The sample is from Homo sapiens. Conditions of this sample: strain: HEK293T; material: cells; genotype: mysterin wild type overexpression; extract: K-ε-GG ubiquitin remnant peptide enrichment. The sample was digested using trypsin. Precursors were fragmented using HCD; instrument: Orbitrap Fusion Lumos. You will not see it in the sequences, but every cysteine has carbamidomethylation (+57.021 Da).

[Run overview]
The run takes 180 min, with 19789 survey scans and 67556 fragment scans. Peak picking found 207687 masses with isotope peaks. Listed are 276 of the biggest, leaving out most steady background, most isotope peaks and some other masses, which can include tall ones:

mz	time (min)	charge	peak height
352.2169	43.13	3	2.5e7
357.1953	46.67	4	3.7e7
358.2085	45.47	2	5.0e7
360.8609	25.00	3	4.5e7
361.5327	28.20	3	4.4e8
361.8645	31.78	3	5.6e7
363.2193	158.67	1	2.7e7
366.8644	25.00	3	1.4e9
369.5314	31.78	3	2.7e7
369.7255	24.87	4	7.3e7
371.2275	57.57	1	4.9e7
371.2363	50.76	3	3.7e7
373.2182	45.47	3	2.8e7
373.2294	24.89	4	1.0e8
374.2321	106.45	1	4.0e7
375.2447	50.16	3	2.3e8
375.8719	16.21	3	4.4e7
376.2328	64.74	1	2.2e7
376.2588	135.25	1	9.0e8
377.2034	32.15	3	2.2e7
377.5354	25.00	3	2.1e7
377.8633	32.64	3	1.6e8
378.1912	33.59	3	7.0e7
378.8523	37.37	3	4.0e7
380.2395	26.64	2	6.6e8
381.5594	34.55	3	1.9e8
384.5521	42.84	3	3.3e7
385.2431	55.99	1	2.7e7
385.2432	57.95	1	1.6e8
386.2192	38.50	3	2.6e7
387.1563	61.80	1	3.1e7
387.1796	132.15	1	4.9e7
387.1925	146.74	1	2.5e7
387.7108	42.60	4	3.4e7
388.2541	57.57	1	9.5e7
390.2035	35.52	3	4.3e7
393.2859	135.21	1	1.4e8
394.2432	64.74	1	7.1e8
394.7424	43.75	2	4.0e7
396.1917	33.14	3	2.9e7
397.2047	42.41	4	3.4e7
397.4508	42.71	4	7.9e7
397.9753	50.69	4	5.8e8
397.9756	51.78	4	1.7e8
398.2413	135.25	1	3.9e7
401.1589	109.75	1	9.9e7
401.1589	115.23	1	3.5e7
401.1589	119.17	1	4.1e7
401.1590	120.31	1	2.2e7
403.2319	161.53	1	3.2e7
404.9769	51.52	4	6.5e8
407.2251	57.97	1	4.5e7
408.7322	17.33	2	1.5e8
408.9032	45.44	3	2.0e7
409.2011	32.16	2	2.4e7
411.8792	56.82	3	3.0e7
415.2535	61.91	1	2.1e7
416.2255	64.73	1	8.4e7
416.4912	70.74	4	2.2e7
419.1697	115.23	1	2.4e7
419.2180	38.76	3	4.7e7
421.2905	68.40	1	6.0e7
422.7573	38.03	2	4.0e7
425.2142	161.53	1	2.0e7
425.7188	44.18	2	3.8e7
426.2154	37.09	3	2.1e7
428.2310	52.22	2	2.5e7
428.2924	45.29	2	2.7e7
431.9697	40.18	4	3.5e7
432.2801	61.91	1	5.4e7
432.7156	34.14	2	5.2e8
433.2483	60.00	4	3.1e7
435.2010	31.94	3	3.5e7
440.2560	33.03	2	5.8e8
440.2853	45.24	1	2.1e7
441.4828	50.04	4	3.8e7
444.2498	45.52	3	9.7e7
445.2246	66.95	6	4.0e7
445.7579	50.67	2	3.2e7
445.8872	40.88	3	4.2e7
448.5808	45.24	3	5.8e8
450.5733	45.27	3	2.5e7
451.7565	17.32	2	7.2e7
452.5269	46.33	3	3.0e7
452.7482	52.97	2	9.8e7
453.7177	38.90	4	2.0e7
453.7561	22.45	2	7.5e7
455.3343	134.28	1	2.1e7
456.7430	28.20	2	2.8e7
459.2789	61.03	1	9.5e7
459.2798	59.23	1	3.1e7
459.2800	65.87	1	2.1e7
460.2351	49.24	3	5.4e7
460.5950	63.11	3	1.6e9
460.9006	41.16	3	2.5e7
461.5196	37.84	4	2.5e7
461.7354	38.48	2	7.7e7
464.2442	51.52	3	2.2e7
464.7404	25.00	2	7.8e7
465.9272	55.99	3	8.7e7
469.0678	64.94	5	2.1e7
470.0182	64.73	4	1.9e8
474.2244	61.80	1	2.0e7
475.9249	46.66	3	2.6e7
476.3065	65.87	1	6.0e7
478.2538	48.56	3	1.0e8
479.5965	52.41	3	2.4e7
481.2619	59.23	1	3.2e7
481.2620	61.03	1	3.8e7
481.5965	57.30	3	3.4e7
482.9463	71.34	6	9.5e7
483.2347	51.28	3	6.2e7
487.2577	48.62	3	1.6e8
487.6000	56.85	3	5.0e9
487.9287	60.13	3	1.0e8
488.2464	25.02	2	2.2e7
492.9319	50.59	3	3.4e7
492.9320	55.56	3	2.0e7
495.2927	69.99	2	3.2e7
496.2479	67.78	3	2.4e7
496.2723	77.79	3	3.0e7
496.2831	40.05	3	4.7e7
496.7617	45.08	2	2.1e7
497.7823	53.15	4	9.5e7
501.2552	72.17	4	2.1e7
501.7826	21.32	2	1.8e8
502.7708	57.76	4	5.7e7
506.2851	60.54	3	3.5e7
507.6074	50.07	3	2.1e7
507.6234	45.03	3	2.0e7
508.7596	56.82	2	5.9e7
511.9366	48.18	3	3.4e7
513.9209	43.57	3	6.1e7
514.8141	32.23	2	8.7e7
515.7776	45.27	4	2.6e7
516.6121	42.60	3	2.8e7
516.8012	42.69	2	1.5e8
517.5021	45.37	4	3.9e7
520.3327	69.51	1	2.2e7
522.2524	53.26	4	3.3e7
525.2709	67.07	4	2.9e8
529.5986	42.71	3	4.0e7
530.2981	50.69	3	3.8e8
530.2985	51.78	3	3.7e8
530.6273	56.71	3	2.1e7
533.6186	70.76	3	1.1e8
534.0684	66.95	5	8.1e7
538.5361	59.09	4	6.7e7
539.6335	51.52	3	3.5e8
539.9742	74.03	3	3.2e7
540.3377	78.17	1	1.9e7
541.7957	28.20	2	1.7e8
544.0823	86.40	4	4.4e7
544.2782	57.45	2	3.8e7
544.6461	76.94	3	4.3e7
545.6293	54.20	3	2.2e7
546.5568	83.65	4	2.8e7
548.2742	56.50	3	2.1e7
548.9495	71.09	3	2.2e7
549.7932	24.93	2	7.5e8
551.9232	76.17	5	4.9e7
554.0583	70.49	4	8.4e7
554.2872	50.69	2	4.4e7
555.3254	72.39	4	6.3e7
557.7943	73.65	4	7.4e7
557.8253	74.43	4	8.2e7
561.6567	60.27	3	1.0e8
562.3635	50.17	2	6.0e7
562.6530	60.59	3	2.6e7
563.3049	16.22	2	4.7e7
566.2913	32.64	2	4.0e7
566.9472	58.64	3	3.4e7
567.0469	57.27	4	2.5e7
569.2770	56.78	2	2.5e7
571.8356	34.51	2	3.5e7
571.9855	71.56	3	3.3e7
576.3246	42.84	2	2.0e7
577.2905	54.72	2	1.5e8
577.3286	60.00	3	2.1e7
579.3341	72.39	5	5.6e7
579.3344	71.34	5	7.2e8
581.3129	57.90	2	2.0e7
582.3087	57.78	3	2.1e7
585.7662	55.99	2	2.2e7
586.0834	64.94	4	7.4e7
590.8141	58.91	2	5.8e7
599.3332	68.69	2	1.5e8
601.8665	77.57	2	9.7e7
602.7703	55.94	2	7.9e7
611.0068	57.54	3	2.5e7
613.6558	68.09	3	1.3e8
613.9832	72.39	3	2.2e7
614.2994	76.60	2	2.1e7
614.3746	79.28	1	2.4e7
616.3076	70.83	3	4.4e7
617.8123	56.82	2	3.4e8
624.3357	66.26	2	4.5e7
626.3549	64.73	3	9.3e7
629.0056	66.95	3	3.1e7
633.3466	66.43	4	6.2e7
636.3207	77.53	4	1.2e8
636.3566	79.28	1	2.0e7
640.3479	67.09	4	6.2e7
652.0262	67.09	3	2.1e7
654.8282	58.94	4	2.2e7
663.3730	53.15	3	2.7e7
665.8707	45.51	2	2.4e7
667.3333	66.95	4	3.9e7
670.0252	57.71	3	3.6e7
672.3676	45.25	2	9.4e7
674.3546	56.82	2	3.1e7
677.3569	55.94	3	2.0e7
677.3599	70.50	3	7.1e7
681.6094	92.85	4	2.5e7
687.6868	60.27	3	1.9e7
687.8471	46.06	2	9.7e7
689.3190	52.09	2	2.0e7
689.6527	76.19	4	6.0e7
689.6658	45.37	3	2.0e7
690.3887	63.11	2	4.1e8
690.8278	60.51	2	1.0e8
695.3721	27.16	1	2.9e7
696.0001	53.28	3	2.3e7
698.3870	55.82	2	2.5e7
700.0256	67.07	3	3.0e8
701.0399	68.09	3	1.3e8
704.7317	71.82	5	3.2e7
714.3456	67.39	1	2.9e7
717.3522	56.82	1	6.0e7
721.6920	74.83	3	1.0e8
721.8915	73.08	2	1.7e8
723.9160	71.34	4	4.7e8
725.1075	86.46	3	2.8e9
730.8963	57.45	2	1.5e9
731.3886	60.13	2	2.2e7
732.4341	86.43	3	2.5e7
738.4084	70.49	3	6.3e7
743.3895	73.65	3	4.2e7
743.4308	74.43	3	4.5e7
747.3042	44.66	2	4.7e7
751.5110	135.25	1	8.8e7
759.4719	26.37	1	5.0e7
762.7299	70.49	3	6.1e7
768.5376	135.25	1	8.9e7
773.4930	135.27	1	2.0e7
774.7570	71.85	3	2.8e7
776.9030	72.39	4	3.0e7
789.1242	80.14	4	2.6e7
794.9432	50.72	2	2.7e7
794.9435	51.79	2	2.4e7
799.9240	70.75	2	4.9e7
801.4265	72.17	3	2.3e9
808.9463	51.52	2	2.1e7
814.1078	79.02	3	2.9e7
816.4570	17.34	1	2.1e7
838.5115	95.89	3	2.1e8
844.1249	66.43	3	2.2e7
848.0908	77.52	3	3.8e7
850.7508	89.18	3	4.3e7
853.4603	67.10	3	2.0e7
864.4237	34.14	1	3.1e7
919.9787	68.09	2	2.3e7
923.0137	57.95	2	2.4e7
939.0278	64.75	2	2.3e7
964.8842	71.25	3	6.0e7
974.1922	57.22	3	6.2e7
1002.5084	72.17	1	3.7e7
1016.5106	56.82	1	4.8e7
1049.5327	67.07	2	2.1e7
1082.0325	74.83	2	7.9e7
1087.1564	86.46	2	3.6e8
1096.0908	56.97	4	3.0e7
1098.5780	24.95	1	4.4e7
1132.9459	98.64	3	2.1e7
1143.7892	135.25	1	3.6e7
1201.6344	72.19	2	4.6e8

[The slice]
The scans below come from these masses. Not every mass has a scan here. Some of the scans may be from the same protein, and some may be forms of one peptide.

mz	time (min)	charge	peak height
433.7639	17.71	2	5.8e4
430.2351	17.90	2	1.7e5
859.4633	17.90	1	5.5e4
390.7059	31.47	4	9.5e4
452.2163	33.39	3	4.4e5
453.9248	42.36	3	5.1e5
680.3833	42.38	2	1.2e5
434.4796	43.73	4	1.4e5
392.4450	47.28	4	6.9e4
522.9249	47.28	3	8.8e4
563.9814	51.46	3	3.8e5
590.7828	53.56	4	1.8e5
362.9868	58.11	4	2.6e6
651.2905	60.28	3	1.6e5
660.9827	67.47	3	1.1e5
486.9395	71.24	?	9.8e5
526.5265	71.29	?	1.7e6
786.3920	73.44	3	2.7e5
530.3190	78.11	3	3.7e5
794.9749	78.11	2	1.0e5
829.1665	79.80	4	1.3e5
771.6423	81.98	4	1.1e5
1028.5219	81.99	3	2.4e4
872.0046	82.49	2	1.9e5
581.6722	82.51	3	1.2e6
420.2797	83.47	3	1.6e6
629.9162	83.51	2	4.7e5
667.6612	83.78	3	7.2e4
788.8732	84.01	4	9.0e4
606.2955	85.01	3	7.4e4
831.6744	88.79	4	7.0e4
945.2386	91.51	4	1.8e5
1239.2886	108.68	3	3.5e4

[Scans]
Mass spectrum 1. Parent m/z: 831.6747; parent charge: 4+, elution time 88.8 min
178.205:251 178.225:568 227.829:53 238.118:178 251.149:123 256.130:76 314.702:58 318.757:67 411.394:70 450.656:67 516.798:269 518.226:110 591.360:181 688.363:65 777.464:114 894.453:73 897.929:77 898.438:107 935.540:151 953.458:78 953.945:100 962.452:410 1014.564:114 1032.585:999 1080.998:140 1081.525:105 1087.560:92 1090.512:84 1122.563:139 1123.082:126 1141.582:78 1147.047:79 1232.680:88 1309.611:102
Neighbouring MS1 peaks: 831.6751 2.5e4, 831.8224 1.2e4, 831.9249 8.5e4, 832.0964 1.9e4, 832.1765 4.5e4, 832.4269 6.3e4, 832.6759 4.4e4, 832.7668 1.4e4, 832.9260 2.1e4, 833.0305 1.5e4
Identified fragments:
- internal PAS-H2O, 238.12
- internal PAS, 256.13
- y10++, 516.80
- b4+, 518.23
- y5+, 591.36
- y7+, 777.46
- b16++, 897.93
- b16++ 13C, 898.44
- y9+, 935.54
- b17-H2O++, 953.46
- b17-NH3++, 953.95
- b17++, 962.45
- y10-H2O+, 1014.56
- y10+, 1032.59
- b20-H2O++, 1081.00
- y12+, 1232.68
Candidate peptides:
1. KEEMPATK(gg)GGFSFGNVEPASLPSASVFVLGR (0.70)
2. K(gg)EEMPATKGGFSFGNVEPASLPSASVFVLGR (0.20)
From: Nuclear pore complex protein Nup153 (NUP153, P49790)

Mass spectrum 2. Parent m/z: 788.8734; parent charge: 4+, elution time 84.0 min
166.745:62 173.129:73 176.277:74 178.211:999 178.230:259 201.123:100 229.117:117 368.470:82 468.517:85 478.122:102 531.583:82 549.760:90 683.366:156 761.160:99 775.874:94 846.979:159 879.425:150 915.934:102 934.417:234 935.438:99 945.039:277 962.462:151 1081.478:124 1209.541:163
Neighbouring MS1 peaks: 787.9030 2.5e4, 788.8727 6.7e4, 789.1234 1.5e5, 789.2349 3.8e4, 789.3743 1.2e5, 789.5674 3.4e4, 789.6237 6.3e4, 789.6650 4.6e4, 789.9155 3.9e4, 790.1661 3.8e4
Identified fragments:
- a2+, 201.12
- b2+, 229.12
- y15++, 915.93
- b8+, 934.42
- b9+, 1081.48
- b10+, 1209.54
Candidate peptides:
1. IDDFKAEDFQIEGYNPHPTIK(gg)MEMAV (0.60)
From: Thymidylate synthase (TYMS, P04818), if the peptide is right

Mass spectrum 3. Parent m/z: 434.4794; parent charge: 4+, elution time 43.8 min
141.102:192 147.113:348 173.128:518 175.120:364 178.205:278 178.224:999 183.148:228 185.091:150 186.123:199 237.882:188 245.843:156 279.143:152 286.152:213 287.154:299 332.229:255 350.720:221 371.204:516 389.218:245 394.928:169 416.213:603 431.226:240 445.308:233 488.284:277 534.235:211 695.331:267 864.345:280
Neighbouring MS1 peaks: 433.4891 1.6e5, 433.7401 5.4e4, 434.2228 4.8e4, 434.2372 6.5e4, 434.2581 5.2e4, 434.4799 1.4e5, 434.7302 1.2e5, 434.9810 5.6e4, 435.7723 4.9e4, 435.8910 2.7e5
Identified fragments:
- y1+, 147.11
- y3+, 332.23
- y7++, 350.72
- b3+, 371.20
- y4+, 445.31
Candidate peptides:
1. RVDFCK(gg)DPSAIGKK (0.90)
From: Caspase-6 (CASP6, P55212)

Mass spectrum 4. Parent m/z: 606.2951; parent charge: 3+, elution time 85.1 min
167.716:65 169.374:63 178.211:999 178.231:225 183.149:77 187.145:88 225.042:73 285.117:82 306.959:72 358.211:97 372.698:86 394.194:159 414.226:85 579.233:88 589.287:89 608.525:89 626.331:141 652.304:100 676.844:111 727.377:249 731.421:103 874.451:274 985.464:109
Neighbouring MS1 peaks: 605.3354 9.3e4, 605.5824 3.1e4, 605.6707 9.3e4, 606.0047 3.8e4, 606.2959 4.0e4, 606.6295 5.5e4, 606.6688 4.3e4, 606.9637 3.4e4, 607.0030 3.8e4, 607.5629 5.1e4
Identified fragments:
- y5+, 626.33
- b4+, 652.30
- y6+, 727.38
- y7+, 874.45
- y8-NH3+, 985.46
Candidate peptides:
1. FK(gg)DFYQFTFNFAK (0.90)
From: DCN1-like protein 1 (DCUN1D1, Q96GG9)

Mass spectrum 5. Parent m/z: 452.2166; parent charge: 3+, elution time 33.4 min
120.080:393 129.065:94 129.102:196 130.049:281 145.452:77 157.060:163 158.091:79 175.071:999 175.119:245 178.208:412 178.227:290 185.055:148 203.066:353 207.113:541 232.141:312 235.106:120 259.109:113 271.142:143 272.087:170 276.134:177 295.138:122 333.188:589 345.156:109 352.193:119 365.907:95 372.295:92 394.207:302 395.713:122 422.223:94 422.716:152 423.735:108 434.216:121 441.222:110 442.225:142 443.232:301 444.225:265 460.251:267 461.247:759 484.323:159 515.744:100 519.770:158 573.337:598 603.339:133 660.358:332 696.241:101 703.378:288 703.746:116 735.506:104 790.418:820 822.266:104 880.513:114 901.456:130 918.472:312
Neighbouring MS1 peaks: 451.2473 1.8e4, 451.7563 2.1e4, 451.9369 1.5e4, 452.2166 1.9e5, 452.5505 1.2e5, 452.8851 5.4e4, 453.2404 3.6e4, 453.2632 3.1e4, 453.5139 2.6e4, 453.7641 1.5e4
Identified fragments:
- immonium F, 120.08
- y1-NH3+, 158.09
- a2+, 175.07
- y1+, 175.12
- b2-H2O+, 185.06
- b2+, 203.07
- internal SF-CO, 207.11
- y2+, 232.14
- internal SF, 235.11
- b3-H2O+, 272.09
- internal FQ, 276.13
- y3+, 333.19
- y5++, 352.19
- y6++, 395.71
- y4-H2O+, 443.23
- y4-NH3+, 444.23
- y4+, 461.25
- y5+, 703.38
- y6+, 790.42
- y7-NH3+, 901.46
- y7+, 918.47
Candidate peptides:
1. DSSFQSK(gg)QTGR (0.99)
From: DNA polymerase delta catalytic subunit (POLD1, P28340)

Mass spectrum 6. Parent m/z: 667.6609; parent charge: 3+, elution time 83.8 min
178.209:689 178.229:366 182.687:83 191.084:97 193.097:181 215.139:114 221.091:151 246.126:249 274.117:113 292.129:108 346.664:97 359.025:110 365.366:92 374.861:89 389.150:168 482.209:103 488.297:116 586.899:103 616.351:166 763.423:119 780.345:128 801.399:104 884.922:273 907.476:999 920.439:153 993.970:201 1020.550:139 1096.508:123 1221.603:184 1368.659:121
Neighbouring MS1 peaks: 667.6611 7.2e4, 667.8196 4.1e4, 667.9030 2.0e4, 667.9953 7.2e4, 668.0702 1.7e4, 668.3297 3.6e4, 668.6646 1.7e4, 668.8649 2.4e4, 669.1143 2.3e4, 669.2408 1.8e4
Identified fragments:
- a2+, 246.13
- b2+, 274.12
- internal GSF, 292.13
- b3+, 389.15
- y3+, 488.30
- y4+, 616.35
- y5+, 763.42
- b6+, 780.35
- y7+, 907.48
- y8+, 1020.55
Candidate peptides:
1. CLDMIFNSIGSFQAK(gg)R (0.99)
From: Kinesin-like protein KIF23 (KIF23, Q02241)

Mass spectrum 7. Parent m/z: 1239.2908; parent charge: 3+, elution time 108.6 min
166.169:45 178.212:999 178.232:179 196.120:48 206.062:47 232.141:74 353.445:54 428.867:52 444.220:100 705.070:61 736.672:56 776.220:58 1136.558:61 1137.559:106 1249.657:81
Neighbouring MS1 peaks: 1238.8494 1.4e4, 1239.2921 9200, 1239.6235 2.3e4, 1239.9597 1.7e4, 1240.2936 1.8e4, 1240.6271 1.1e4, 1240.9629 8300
Identified fragments:
- y2+, 232.14
- y4+, 444.22
- y10+, 1136.56
- y11+, 1249.66
Candidate peptides:
1. LCYVGYNIEQEQK(gg)LALETTVLVESYTLPDGR (0.60)
From: Actin-related protein 2 (ACTR2, P61160), if the peptide is right

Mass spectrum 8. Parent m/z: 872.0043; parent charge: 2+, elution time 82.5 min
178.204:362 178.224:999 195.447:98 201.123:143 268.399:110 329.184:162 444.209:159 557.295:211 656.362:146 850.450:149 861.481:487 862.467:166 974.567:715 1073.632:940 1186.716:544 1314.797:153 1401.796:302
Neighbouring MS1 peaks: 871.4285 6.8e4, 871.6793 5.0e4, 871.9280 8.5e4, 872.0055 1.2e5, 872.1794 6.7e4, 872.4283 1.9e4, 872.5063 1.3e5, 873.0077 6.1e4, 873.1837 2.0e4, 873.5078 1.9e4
Identified fragments:
- a2+, 201.12
- internal ISQ, 329.18
- internal DISQ, 444.21
- b5+, 557.30
- y6+, 861.48
- y7+, 974.57
- y8+, 1073.63
- y9+, 1186.72
- y11+, 1401.80
Candidate peptides:
1. IDISQLVITK(gg)ELTR (0.90)
From: DNA polymerase delta catalytic subunit (POLD1, P28340)

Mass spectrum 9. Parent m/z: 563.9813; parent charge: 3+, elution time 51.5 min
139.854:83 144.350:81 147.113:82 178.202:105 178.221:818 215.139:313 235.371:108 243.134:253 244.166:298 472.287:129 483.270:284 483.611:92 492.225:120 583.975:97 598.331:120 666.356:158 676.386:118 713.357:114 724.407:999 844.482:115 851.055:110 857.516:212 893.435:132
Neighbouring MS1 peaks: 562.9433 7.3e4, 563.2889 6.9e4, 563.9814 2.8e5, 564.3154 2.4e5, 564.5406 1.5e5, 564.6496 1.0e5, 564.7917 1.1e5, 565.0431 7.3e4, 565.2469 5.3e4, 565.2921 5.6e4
Identified fragments: none
Candidate peptides: unknown

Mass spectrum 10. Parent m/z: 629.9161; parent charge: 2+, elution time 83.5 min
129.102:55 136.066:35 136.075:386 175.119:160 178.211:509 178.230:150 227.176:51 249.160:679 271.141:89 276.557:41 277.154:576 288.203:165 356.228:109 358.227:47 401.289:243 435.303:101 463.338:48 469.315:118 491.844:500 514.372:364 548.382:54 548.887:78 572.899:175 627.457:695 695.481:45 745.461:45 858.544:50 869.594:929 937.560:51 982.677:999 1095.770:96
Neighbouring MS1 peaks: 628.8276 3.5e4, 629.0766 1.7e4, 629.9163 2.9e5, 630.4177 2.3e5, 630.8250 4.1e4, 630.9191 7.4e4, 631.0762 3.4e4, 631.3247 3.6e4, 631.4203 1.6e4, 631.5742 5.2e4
Identified fragments:
- immonium Y, 136.08
- y1+, 175.12
- internal LI, 227.18
- a2+, 249.16
- b2+, 277.15
- y2+, 288.20
- internal IK(gg), 356.23
- y3+, 401.29
- y6++, 435.30
- internal LIK(gg), 469.32
- y7++, 491.84
- y4+, 514.37
- y8++, 548.38
- y5+, 627.46
- b5+, 745.46
- b6+, 858.54
- y6+, 869.59
- y7+, 982.68
- y8+, 1095.77
Candidate peptides:
1. YLIK(gg)LLLLR (0.99)
From: Actin-related protein 2 (ACTR2, P61160)

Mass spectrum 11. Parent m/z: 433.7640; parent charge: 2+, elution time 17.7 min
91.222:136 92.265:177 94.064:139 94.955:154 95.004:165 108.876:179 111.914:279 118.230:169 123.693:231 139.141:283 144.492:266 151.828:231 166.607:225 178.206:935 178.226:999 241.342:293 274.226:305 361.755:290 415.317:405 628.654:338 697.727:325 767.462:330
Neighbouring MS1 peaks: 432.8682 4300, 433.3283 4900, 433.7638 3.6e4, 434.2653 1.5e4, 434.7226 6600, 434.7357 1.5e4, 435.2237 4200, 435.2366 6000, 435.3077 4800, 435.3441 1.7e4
Identified fragments: none
Candidate peptides: unassigned

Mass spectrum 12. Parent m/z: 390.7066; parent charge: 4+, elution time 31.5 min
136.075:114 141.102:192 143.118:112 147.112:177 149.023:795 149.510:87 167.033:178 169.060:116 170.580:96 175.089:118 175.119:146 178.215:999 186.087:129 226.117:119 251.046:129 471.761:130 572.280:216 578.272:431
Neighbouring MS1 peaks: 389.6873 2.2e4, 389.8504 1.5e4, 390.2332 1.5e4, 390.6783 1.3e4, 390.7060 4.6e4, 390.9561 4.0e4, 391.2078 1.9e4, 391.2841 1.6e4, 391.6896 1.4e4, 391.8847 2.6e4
Identified fragments: none
Candidate peptides: no reliable match

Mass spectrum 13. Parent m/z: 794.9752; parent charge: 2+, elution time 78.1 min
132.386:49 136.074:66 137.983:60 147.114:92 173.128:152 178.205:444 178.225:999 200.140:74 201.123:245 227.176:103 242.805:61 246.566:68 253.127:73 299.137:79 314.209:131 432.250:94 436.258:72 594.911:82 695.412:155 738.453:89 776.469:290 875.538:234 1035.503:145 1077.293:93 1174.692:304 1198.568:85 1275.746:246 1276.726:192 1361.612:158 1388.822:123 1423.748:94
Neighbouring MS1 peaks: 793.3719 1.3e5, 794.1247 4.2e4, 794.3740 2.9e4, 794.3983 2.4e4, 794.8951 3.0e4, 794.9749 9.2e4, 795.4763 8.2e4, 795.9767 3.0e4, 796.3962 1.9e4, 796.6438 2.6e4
Identified fragments:
- y1+, 147.11
- a2+, 173.13
- y2-H2O+, 200.14
- b2+, 201.12
- b3+, 314.21
- y4+, 436.26
- y8+, 776.47
- y9+, 875.54
- y11+, 1174.69
- y12+, 1275.75
- y13+, 1388.82
Candidate peptides:
1. TVLTGK(gg)VGGLLAFAK (0.99)
From: DNA polymerase delta catalytic subunit (POLD1, P28340)

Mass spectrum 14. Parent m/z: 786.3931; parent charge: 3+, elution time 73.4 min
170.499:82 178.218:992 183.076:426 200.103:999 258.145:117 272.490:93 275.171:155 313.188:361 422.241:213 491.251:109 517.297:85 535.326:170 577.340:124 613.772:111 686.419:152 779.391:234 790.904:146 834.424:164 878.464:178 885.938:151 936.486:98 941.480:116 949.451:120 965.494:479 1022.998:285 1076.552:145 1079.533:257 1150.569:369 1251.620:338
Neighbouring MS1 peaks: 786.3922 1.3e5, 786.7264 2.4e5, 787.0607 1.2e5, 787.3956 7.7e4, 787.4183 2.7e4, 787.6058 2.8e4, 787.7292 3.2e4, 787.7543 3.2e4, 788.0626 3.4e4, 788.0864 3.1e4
Identified fragments:
- b2-NH3+, 183.08
- b2+, 200.10
- y2-NH3+, 258.15
- y2+, 275.17
- b3+, 313.19
- y3+, 422.24
- internal LFET, 491.25
- y4+, 535.33
- y6+, 779.39
- y13++, 790.90
- y14++, 834.42
- y7+, 878.46
- y16++, 949.45
- y8+, 965.49
- y17++, 1023.00
- y18++, 1079.53
- y10+, 1150.57
- y11+, 1251.62
Candidate peptides:
1. AQLFETSSK(gg)TGQSVDELFQK (0.99)
From: Ras-related protein Rab-24 (RAB24, Q969Q5)

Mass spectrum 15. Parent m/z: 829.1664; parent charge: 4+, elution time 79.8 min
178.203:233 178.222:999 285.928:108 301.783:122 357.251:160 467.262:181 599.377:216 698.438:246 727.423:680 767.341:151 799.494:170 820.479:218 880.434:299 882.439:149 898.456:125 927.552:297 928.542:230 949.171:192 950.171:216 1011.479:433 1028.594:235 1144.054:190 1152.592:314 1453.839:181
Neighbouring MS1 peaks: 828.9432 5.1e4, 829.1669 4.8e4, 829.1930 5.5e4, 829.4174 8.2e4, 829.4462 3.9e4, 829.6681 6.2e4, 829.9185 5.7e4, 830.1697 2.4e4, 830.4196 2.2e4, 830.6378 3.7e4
Identified fragments:
- y3+, 357.25
- y5+, 599.38
- y6+, 698.44
- b7+, 767.34
- y7+, 799.49
- b8+, 880.43
- y9+, 927.55
- b9+, 1011.48
- y10+, 1028.59
Candidate peptides:
1. QAMHEGLLMPVVK(gg)SEGGEDYTGATVIEPLK (0.90)
From: DNA polymerase delta catalytic subunit (POLD1, P28340)

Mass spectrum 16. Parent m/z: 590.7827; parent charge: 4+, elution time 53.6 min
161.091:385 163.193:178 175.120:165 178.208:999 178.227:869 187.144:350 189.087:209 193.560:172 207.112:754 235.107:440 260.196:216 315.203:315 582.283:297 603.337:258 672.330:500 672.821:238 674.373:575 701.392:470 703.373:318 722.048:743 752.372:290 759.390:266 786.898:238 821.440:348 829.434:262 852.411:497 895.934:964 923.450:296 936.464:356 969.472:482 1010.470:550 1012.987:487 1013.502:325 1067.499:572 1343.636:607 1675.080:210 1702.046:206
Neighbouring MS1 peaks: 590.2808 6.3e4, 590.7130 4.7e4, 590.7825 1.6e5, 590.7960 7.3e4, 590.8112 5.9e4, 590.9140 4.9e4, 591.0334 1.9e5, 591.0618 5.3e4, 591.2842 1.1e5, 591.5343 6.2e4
Identified fragments:
- a2+, 161.09
- b2+, 189.09
- y3+, 315.20
- y11++, 672.33
- y13++, 786.90
- y14++, 852.41
- y15++, 895.93
- y16++, 969.47
- y17++, 1012.99
- y8-NH3+, 1013.50
- y11+, 1343.64
Candidate peptides:
1. STFSFSMTKPSEK(gg)ESEQPAK (0.85)
From: Nuclear pore complex protein Nup153 (NUP153, P49790)

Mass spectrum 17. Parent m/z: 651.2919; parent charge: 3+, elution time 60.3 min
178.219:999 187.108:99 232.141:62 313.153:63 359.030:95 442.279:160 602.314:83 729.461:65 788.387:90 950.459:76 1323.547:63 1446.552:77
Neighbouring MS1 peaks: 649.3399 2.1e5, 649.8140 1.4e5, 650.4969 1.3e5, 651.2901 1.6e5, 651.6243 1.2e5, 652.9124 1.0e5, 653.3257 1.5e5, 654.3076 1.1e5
Identified fragments:
- a2+, 187.11
- y2+, 232.14
- y4+, 442.28
- y5+, 602.31
- y6+, 788.39
- y11+, 1323.55
Candidate peptides:
1. DVTAK(gg)GSCACWCPLGR (0.90)
From: Protein unc-13 homolog B (UNC13B, O14795)

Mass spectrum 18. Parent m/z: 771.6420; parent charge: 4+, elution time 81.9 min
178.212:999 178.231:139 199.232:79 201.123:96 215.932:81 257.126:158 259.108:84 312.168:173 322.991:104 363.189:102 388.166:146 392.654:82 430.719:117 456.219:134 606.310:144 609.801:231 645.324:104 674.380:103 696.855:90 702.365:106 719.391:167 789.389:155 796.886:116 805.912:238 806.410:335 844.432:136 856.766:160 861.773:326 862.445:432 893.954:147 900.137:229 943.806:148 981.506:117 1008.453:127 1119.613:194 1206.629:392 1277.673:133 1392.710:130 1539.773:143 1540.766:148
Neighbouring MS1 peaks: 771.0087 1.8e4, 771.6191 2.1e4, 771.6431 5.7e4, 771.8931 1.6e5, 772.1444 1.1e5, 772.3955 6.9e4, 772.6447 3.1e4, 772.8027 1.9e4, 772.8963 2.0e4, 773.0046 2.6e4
Identified fragments:
- b3+, 257.13
- y3+, 363.19
- b4+, 388.17
- y6+, 606.31
- b12++, 609.80
- b13++, 645.32
- y13++, 696.86
- y7-NH3+, 702.37
- y7+, 719.39
- y15-H2O++, 796.89
- y15++, 805.91
- b8+, 806.41
- y25+++, 861.77
- y16++, 862.45
- y19-NH3++, 981.51
- b10+, 1008.45
- y10+, 1119.61
- y11+, 1206.63
- y12+, 1277.67
- y13+, 1392.71
- y14+, 1539.77
- y14+ 13C, 1540.77
Candidate peptides:
1. AANMIPAHDSPLAALAFDASGTK(gg)LATASEK (0.99)
From: WD repeat domain phosphoinositide-interacting protein 2 (WIPI2, Q9Y4P8)

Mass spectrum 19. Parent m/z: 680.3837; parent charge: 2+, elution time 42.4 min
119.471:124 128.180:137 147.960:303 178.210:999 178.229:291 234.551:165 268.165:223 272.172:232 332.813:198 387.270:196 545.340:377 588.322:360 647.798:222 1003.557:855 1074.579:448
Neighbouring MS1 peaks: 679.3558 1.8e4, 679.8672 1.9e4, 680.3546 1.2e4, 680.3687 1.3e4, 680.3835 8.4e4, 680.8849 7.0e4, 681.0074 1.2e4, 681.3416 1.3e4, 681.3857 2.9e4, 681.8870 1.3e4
Identified fragments:
- b3-H2O+, 268.17
- y3+, 387.27
- y5+, 545.34
- y10++, 588.32
- y8+, 1003.56
- y9+, 1074.58
Candidate peptides:
1. LATASEK(gg)GTVIR (0.90)
From: WD repeat domain phosphoinositide-interacting protein 2 (WIPI2, Q9Y4P8)

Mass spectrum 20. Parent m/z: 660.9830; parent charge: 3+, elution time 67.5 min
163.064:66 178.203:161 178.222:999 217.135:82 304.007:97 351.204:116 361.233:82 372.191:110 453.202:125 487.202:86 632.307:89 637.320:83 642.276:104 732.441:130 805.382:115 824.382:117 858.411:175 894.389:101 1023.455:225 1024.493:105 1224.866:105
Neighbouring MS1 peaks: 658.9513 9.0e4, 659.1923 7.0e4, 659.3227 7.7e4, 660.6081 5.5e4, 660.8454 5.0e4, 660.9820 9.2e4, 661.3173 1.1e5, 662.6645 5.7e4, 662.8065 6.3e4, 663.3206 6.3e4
Identified fragments:
- y3+, 351.20
- b2+, 372.19
- y14++, 805.38
- b6+, 824.38
- y7+, 858.41
Candidate peptides:
1. EK(gg)PPEEPTTWTGYFGK (0.90)
From: WD repeat domain phosphoinositide-interacting protein 2 (WIPI2, Q9Y4P8)

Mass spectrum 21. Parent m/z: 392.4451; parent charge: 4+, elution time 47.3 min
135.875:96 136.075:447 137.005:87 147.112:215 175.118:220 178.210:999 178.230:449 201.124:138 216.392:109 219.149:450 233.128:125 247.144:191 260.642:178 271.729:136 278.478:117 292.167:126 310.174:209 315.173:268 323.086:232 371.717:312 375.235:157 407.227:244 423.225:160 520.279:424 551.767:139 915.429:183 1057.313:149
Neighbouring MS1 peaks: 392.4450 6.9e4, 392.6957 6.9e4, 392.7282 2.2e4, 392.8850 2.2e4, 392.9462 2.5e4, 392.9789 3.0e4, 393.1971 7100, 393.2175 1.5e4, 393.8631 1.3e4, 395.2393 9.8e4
Identified fragments:
- immonium Y, 136.08
- y1+, 147.11
- a2+, 219.15
- b2+, 247.14
- y4++, 260.64
- y3+, 423.23
- y4+, 520.28
- y7+, 915.43
Candidate peptides:
1. FVYK(gg)EEHPFEK (0.99)
From: Gamma-aminobutyric acid receptor-associated protein (GABARAP, O95166)

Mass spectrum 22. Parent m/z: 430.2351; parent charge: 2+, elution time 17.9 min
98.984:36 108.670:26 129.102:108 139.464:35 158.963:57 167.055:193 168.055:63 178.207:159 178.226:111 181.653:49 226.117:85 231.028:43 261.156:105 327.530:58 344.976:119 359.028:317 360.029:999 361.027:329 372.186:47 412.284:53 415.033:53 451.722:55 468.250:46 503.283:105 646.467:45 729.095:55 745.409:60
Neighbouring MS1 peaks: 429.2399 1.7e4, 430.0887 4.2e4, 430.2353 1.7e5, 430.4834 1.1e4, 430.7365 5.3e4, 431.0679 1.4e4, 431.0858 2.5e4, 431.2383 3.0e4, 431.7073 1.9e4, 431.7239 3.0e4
Identified fragments:
- y1-H2O+, 129.10
- b2-NH3+, 226.12
- y2+, 261.16
- y3-H2O+, 372.19
- y4+, 503.28
Candidate peptides:
1. KNNLENK (0.90)
From: Zinc finger protein 292 (ZNF292, O60281)

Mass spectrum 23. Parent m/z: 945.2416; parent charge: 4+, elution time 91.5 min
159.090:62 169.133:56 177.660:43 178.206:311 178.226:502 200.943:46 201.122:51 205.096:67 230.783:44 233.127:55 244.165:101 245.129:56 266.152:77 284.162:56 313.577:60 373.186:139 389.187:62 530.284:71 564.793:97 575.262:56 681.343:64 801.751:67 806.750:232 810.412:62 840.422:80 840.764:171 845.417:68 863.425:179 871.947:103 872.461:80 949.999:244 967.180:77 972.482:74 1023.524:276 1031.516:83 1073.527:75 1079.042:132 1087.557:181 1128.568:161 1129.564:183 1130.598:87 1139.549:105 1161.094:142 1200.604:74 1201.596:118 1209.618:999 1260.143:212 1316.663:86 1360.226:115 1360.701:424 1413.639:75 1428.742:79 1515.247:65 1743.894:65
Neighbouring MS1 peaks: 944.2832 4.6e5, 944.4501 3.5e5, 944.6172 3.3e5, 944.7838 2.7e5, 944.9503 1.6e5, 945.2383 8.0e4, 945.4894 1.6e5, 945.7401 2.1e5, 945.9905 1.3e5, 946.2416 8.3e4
Identified fragments:
- internal LS, 201.12
- b2+, 205.10
- y2+, 244.17
- internal PF, 245.13
- internal PVS-H2O, 266.15
- internal PVS, 284.16
- internal PFQ, 373.19
- y20+++, 806.75
- y21+++, 840.42
- b9-H2O+, 845.42
- b9+, 863.43
- y14++, 871.95
- y16++, 950.00
- y17++, 1023.52
- y18-NH3++, 1079.04
- y18++, 1087.56
- b12-H2O+, 1128.57
- b12-NH3+, 1129.56
- y19++, 1161.09
- y20-H2O++, 1200.60
- y20++, 1209.62
- y21++, 1260.14
- y22++, 1316.66
- y23++, 1360.23
- b14+, 1360.70
- y11+, 1428.74
Candidate peptides:
1. FGLSSGLSNPVSLTPFQFGVSNLGQEEKK(gg)EELPK (0.45)
2. FGLSSGLSNPVSLTPFQFGVSNLGQEEK(gg)KEELPK (0.40)
From: Nuclear pore complex protein Nup153 (NUP153, P49790)

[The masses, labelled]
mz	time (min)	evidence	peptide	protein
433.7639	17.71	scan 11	not assigned	-
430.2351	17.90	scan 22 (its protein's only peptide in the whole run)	KNNLENK	ZNF292 (rests on one peptide)
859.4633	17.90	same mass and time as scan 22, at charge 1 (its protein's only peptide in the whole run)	KNNLENK	ZNF292 (rests on one peptide)
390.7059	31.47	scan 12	not assigned	-
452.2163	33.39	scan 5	DSSFQSK(gg)QTGR	POLD1
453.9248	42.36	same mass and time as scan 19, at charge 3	LATASEK(gg)GTVIR	WIPI2
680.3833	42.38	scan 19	LATASEK(gg)GTVIR	WIPI2
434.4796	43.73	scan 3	RVDFCK(gg)DPSAIGKK	CASP6
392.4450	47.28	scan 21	FVYK(gg)EEHPFEK	GABARAP
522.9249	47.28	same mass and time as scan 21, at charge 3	FVYK(gg)EEHPFEK	GABARAP
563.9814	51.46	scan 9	not assigned	-
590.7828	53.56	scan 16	STFSFSMTKPSEK(gg)ESEQPAK	NUP153
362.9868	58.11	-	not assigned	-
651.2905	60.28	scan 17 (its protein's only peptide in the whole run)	DVTAK(gg)GSCACWCPLGR	UNC13B (rests on one peptide)
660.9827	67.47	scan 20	EK(gg)PPEEPTTWTGYFGK	WIPI2
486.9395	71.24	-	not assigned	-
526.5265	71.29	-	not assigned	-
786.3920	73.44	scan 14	AQLFETSSK(gg)TGQSVDELFQK	RAB24
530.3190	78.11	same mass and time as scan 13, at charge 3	TVLTGK(gg)VGGLLAFAK	POLD1
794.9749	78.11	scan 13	TVLTGK(gg)VGGLLAFAK	POLD1
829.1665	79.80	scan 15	QAMHEGLLMPVVK(gg)SEGGEDYTGATVIEPLK	POLD1
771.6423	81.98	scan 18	AANMIPAHDSPLAALAFDASGTK(gg)LATASEK	WIPI2
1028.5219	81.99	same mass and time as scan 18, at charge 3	AANMIPAHDSPLAALAFDASGTK(gg)LATASEK	WIPI2
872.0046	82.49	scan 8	IDISQLVITK(gg)ELTR	POLD1
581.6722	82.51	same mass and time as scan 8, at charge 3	IDISQLVITK(gg)ELTR	POLD1
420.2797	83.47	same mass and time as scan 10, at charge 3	YLIK(gg)LLLLR	ACTR2
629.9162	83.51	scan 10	YLIK(gg)LLLLR	ACTR2
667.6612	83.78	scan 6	CLDMIFNSIGSFQAK(gg)R	KIF23
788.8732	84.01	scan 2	IDDFKAEDFQIEGYNPHPTIK(gg)MEMAV (uncertain)	TYMS, if the peptide is right
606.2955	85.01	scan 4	FK(gg)DFYQFTFNFAK	DCUN1D1
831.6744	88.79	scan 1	KEEMPATK(gg)GGFSFGNVEPASLPSASVFVLGR (site uncertain)	NUP153
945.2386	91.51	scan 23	FGLSSGLSNPVSLTPFQFGVSNLGQEEKK(gg)EELPK (site uncertain)	NUP153
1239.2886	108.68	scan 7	LCYVGYNIEQEQK(gg)LALETTVLVESYTLPDGR (uncertain)	ACTR2, if the peptide is right

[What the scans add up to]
- Scans 1, 16 and 23: 3 peptides of Nuclear pore complex protein Nup153 (NUP153, P49790). These scans cover residues 983-1016, 1072-1102 and 1149-1168 of its 1475 residues.
- Scans 5, 8, 13 and 15: 4 peptides of DNA polymerase delta catalytic subunit (POLD1, P28340). These scans cover residues 433-443, 562-591, 876-889 and 993-1007 of its 1107 residues.
- Scans 18, 19 and 20: 3 peptides of WD repeat domain phosphoinositide-interacting protein 2 (WIPI2, Q9Y4P8). These scans cover residues 194-228 and 282-297 of its 454 residues.